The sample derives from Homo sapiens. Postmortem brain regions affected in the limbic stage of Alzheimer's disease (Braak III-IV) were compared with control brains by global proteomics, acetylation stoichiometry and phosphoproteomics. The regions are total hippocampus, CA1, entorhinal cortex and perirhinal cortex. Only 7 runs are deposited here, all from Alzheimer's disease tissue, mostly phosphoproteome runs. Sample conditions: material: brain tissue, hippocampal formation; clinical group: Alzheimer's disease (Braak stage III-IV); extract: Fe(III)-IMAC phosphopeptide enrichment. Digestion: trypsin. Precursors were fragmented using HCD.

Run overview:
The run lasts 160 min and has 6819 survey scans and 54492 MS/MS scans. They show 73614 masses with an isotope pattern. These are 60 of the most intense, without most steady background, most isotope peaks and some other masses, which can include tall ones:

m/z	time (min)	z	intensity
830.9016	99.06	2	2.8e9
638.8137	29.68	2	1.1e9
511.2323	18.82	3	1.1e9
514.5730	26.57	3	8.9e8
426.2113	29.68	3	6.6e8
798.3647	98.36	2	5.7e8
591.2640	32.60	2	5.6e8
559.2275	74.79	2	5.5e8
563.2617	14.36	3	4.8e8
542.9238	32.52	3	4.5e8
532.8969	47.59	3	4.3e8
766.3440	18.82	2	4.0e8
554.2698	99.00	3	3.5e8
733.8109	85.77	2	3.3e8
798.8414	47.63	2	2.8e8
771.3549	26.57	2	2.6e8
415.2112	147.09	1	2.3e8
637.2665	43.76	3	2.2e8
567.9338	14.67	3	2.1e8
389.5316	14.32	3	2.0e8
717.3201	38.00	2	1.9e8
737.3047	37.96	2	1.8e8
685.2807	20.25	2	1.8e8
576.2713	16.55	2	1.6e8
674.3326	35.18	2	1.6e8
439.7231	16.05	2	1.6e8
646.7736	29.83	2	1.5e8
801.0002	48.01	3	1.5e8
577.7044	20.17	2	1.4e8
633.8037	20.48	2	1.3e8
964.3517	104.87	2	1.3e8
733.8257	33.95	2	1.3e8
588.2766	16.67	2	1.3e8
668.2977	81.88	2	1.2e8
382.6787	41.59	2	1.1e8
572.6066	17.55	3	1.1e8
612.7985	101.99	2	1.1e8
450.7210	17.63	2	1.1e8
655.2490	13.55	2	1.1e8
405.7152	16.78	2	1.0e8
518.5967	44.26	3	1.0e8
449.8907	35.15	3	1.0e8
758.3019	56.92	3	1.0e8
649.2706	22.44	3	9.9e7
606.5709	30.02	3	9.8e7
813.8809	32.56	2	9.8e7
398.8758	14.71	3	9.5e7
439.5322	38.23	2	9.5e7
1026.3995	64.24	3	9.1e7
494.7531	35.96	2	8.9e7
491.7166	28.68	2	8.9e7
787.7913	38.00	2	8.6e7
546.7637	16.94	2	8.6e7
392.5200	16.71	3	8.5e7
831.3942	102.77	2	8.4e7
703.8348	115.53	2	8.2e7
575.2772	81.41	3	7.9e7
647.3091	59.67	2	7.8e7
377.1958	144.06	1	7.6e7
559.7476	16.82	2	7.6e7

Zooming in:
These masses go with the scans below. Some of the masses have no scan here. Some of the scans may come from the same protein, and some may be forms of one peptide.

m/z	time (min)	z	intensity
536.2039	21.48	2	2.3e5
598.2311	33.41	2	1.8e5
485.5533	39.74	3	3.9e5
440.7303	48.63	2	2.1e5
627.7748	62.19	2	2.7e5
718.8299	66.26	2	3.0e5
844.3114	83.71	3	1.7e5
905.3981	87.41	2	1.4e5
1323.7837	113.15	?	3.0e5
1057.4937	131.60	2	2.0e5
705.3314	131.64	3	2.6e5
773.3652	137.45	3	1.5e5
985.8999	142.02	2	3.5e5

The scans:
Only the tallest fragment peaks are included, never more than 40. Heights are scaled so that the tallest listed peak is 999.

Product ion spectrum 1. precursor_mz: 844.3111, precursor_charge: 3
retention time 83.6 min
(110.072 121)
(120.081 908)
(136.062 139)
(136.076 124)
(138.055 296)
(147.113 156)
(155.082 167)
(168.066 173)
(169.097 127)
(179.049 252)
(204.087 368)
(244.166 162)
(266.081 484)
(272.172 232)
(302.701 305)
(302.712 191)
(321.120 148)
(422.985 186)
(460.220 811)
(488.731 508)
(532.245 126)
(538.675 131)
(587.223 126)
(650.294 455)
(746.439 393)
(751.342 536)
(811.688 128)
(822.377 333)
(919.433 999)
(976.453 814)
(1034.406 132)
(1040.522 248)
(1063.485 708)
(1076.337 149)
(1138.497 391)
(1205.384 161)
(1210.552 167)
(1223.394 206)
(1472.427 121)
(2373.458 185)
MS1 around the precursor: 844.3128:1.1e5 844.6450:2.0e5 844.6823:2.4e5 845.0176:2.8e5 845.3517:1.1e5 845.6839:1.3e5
Labelled peaks: y1 at 147.113, y6 at 650.294, y7 at 751.342, y8 at 822.377, y9 at 919.433, y9 2+ at 460.220, y10 at 976.453, y10 2+ at 488.731, y11 at 1063.485, y11 2+ at 532.245, y12 at 1210.552, b11-H3PO4 at 1223.394, internal GP at 155.082, internal PA at 169.097, imm F at 120.081
Best match: EAC(+57.02)S(+79.97)PVS(+79.97)EGDEFSGPATNTC(+57.02)GAK
Est. probability: 90%
Other contenders: none
Source protein: Solute carrier family 7 member 14 (SLC7A14, Q8TBB6)

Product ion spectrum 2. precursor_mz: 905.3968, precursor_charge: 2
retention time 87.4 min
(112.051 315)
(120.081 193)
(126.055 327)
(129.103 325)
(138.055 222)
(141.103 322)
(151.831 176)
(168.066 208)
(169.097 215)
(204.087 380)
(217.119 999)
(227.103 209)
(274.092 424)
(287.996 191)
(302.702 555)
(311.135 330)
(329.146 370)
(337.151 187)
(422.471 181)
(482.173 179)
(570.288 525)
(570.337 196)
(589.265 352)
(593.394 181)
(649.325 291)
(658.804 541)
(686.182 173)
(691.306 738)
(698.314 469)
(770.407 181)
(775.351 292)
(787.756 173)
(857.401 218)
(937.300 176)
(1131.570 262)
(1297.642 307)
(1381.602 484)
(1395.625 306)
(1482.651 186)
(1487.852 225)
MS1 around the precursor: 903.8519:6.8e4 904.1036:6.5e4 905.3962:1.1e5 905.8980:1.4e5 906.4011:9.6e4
Labelled peaks: no ion series assigned
Best match: no reliable match

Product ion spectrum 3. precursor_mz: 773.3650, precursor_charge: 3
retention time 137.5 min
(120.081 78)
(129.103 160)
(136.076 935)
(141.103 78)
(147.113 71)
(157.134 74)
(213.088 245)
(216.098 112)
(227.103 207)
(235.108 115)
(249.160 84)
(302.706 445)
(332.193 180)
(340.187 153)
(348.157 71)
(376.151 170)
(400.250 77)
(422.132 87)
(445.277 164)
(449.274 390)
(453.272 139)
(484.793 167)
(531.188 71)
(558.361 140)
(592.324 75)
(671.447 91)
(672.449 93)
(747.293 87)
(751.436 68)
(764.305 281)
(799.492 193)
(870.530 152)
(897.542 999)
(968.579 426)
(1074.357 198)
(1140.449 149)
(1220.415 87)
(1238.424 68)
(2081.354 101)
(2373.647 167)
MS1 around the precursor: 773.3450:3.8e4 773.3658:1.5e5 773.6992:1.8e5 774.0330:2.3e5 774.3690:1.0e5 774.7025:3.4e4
Labelled peaks: y1 at 147.113, y3 at 332.193, y4 at 445.277, y5 at 558.361, y6 at 671.447, y8 at 897.542, y8 2+ at 449.274, y9 at 968.579, y9 2+ at 484.793, b2 at 216.098, b9 at 1074.357, y1-H2O at 129.103, b7-H3PO4 at 764.305, internal PD at 213.088, internal PE at 227.103, internal PEI at 340.187, internal PDY at 376.151, internal PEIL at 453.272, imm F at 120.081, imm Y at 136.076
Best match: TNTFC(+57.02)GT(+79.97)PDYIAPEILLGQK
Est. probability: 60%
Other contenders: TNT(+79.97)FC(+57.02)GTPDYIAPEILLGQK (prob. 30%)
The peaks do not settle the modification site.
Source protein: Protein kinase C theta type (PRKCQ, Q04759)

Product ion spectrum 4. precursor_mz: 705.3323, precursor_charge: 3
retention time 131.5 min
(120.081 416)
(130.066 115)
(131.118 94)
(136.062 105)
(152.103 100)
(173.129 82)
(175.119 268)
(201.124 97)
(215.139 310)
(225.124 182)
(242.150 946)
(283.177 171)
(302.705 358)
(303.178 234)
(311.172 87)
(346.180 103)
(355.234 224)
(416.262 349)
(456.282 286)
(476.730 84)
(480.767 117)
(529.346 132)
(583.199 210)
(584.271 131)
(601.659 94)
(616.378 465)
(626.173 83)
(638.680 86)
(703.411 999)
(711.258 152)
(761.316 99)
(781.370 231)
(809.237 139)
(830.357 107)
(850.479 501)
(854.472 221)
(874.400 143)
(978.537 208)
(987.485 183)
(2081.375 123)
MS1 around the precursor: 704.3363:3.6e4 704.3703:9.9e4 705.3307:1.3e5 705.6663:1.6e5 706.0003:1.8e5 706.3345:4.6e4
Labelled peaks: y1 at 175.119, y2 at 303.178, y3 at 416.262, y4 at 529.346, y5 at 616.378, y6 at 703.411, y7 at 850.479, y8 at 978.537, b2 at 242.150, b3 at 355.234, b4 at 456.282, y8-H2O 2+ at 480.767, b2-NH3 at 225.124, internal SL-CO at 173.129, internal SL at 201.124, internal IT at 215.139, imm F at 120.081
Best match: LQITPDS(+79.97)N(+0.98)GEQFSSLIQR
Est. probability: 90%
Other contenders: none
Source protein: E3 ubiquitin-protein ligase NEDD4-like (NEDD4L, Q96PU5)

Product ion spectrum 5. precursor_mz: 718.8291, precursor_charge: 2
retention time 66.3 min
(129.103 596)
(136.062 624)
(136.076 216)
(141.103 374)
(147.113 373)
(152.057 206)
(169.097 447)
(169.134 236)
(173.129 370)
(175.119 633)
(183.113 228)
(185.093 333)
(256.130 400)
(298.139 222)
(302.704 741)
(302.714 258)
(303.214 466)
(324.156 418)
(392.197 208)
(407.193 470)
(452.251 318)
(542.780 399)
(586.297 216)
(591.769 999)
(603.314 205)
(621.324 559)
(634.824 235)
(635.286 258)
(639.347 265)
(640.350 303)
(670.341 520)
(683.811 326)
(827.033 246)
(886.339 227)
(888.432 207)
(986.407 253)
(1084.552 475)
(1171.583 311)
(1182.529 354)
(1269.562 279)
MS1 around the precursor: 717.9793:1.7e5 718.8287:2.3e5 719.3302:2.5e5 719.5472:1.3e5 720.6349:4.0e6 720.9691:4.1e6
Labelled peaks: y1 at 147.113, y3 at 392.197, y7 at 886.339, b2 at 169.097, b3 at 256.130, b5 at 452.251, y1-H2O at 129.103, a2 at 141.103
Best match: APSPVVS(+79.97)PTEMNK
Est. probability: 95%
Other contenders: none
Source protein: SH3 and multiple ankyrin repeat domains protein 2 (SHANK2, Q9UPX8)

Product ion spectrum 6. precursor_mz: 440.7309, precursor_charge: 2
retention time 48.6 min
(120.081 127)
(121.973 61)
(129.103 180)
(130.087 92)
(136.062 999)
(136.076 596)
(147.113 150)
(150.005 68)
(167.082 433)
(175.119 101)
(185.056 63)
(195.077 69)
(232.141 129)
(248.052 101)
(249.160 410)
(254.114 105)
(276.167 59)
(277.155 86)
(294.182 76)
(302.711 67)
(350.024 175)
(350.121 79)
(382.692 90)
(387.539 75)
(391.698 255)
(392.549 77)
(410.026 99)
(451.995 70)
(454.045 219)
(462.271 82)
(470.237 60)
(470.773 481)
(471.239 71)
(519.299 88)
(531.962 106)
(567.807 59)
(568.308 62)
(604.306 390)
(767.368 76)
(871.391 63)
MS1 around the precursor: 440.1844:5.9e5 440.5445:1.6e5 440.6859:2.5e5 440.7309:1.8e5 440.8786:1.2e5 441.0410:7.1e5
Labelled peaks: y1 at 175.119, y2 at 276.167, y6 at 604.306, y7 at 767.368, b2 at 277.155, a2 at 249.160, imm Y at 136.076
Best match: LYSGSPTR
Est. probability: 98%
Other contenders: none
Source protein: GATOR2 complex protein WDR59 (WDR59, Q6PJI9)

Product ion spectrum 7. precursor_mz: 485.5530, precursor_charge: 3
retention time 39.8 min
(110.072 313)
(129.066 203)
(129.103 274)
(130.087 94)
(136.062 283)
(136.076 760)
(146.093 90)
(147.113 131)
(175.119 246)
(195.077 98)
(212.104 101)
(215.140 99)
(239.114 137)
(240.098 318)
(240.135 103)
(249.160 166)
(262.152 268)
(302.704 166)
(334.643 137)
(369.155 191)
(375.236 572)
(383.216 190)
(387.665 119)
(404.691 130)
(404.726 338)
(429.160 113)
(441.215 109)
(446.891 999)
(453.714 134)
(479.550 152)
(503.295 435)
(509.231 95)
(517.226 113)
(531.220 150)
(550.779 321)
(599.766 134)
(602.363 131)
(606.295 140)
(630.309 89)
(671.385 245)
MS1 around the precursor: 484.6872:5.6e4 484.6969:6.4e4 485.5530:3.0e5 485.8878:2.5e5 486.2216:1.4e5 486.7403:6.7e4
Labelled peaks: y1 at 175.119, y2 at 262.152, y3 at 375.236, y4 at 503.295, y5 at 602.363, y7 2+ at 453.714, y9 2+ at 599.766, y6-H3PO4 at 671.385, y7-H3PO4 2+ at 404.726, y8-H2O 2+ at 509.231, y9-H3PO4 2+ at 550.779, b2-H2O at 239.114, b2-NH3 at 240.098, b4-H2O at 531.220, b5-H2O 2+ at 334.643, p-H2O 3+ at 479.550, imm H at 110.072, imm Y at 136.076
Best match: QQYEHS(+79.97)VQISR
Est. probability: 99%
Other contenders: none
Source protein: SEC14-like protein 2 (SEC14L2, O76054)

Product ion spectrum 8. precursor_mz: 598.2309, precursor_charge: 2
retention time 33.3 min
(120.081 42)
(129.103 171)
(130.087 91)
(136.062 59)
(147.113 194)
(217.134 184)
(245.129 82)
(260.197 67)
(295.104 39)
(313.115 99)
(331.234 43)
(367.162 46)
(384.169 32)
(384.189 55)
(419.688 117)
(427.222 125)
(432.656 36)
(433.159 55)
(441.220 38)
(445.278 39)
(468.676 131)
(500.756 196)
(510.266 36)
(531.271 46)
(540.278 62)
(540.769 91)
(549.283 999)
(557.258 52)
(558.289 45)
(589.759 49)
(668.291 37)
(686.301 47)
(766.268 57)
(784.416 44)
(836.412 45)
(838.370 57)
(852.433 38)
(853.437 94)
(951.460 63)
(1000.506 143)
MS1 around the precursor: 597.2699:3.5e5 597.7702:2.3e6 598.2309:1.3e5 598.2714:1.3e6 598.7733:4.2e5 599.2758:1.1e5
Labelled peaks: y1 at 147.113, b3 at 313.115, y1-H2O at 129.103, y1-NH3 at 130.087, y5-H3PO4 at 557.258, y6-H3PO4 at 686.301, y6-H2O at 766.268, b3-H2O at 295.104
Best match: (-17.03)-QSNVEDS(+79.97)PEK
Est. probability: 90%
Other contenders: none
Source protein: SH3 and multiple ankyrin repeat domains protein 2 (SHANK2, Q9UPX8)

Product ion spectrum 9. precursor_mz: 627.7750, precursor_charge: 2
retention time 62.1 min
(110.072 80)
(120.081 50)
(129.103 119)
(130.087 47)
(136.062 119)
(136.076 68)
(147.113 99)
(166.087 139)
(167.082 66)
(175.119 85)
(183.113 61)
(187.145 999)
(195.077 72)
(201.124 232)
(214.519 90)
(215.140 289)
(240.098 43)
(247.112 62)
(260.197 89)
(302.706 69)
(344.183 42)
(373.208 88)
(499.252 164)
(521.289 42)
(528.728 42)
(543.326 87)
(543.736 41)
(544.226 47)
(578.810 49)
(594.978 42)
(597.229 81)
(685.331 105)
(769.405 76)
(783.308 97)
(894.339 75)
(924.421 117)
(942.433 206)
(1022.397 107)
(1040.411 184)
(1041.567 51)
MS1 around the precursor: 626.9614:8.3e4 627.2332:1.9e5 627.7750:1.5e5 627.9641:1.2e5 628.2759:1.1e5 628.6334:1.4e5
Labelled peaks: y1 at 147.113, y3 at 373.208, y5 at 597.229, y6 at 783.308, y8 at 1040.411, b2 at 215.140, b3 at 344.183, y1-H2O at 129.103, y1-NH3 at 130.087, y5-H3PO4 at 499.252, y6-H3PO4 at 685.331, y7-NH3 at 894.339, y8-H3PO4 at 942.433, y8-H2O at 1022.397, a2 at 187.145
Best match: TIEQWGS(+79.97)PEK
Est. probability: 99%
Other contenders: none
Source protein: E3 ubiquitin-protein ligase NEDD4-like (NEDD4L, Q96PU5)

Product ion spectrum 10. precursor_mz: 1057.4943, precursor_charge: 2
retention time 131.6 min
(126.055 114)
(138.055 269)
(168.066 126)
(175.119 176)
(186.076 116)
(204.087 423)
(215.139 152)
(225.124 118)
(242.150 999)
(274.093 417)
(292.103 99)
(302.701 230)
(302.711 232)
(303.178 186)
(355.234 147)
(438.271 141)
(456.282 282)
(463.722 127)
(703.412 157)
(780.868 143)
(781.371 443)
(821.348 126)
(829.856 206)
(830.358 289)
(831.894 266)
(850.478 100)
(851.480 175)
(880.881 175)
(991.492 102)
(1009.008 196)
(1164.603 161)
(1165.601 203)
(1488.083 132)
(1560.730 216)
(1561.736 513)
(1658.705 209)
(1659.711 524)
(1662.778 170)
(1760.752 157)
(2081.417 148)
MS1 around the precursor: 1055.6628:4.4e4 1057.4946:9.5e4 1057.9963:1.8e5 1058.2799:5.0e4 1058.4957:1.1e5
The same neutral mass as scan 4, at another charge and at about the same time. Recurring here: scan 4's b2, b3, b4, y1, y2, y6 and y7.
Labelled peaks: y1 at 175.119, y2 at 303.178, y6 at 703.412, y7 at 850.478, y10 at 1164.603, y14 at 1658.705, y14 2+ at 829.856, b2 at 242.150, b3 at 355.234, b4 at 456.282, y14-H3PO4 at 1560.730, y14-H3PO4 2+ at 780.868, y14-NH3 2+ at 821.348, b2-NH3 at 225.124, b4-H2O at 438.271, y14 2+ M+1 at 830.358, y10 M+1 at 1165.601
Best match: LQITPDS(+79.97)N(+0.98)GEQFSSLIQR
Est. probability: 90%
Other contenders: none
Source protein: E3 ubiquitin-protein ligase NEDD4-like (NEDD4L, Q96PU5)

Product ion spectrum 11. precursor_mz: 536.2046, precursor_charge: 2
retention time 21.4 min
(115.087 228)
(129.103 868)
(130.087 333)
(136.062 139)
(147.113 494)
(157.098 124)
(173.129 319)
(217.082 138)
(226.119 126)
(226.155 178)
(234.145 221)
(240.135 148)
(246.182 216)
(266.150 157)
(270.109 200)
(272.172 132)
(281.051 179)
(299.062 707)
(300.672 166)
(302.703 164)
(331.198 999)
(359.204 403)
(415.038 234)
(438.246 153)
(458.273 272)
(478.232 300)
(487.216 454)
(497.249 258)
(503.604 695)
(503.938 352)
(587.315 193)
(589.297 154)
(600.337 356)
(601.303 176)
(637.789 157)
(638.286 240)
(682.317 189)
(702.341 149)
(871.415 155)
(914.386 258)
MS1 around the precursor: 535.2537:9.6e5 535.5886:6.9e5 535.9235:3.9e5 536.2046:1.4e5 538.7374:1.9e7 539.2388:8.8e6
Labelled peaks: y2 at 272.172, y3 at 359.204, y4 at 458.273, y5 at 587.315, y6 at 702.341, p-H3PO4 2+ at 487.216
Best match: SS(+79.97)DDEVSPR
Est. probability: 50%
Other contenders: S(+79.97)SDDEVSPR (prob. 40%)
The peaks do not settle the modification site.
Source protein: S-adenosylhomocysteine hydrolase-like protein 1 (AHCYL1, O43865)

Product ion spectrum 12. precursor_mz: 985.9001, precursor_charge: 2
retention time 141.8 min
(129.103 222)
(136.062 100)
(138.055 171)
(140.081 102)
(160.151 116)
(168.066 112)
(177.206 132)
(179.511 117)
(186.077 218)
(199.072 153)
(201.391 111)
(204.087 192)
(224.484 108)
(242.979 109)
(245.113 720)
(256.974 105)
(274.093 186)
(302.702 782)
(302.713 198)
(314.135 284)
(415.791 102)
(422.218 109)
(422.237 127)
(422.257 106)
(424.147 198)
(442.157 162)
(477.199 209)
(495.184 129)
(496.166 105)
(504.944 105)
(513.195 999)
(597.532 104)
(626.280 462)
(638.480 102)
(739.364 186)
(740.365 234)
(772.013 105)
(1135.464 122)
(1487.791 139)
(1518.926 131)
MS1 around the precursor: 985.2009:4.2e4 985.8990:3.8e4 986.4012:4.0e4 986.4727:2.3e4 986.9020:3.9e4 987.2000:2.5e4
Labelled peaks: y2 at 245.113, b4 at 442.157, b5 at 513.195, b6 at 626.280, b7 at 739.364, y3-H3PO4 at 314.135, y4-H3PO4 at 477.199, b4-H2O at 424.147, b5-H2O at 495.184, b5-NH3 at 496.166
Best match: (-17.03)-QNSEALIANDELDYS(+79.97)PE
Est. probability: 90%
Other contenders: none
Source protein: Solute carrier family 7 member 14 (SLC7A14, Q8TBB6)

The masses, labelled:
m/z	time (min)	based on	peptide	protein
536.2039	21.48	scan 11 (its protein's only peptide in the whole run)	SS(+79.97)DDEVSPR (site uncertain)	AHCYL1 (rests on one peptide)
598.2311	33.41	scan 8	(-17.03)-QSNVEDS(+79.97)PEK	SHANK2
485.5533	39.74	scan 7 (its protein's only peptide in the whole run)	QQYEHS(+79.97)VQISR	SEC14L2 (rests on one peptide)
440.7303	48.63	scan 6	LYSGSPTR	WDR59
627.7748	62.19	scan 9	TIEQWGS(+79.97)PEK	NEDD4L
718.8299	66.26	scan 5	APSPVVS(+79.97)PTEMNK	SHANK2
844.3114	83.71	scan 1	EAC(+57.02)S(+79.97)PVS(+79.97)EGDEFSGPATNTC(+57.02)GAK	SLC7A14
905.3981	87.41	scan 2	unassigned	-
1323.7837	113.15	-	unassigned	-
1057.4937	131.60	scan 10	LQITPDS(+79.97)N(+0.98)GEQFSSLIQR	NEDD4L
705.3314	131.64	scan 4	LQITPDS(+79.97)N(+0.98)GEQFSSLIQR	NEDD4L
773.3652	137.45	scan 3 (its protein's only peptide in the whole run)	TNTFC(+57.02)GT(+79.97)PDYIAPEILLGQK (site uncertain)	PRKCQ (rests on one peptide)
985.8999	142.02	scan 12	(-17.03)-QNSEALIANDELDYS(+79.97)PE	SLC7A14

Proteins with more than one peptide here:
- Scans 1 and 12: 2 peptides of Solute carrier family 7 member 14 (SLC7A14, Q8TBB6). These scans cover residues 462-484 and 755-771 of its 771 residues.
- Scans 4, 9 and 10: 2 peptides of E3 ubiquitin-protein ligase NEDD4-like (NEDD4L, Q96PU5). These scans cover residues 315-332 and 926-935 of its 975 residues.
- Scans 5 and 8: 2 peptides of SH3 and multiple ankyrin repeat domains protein 2 (SHANK2, Q9UPX8). These scans cover residues 1016-1025 and 1707-1719 of its 1849 residues.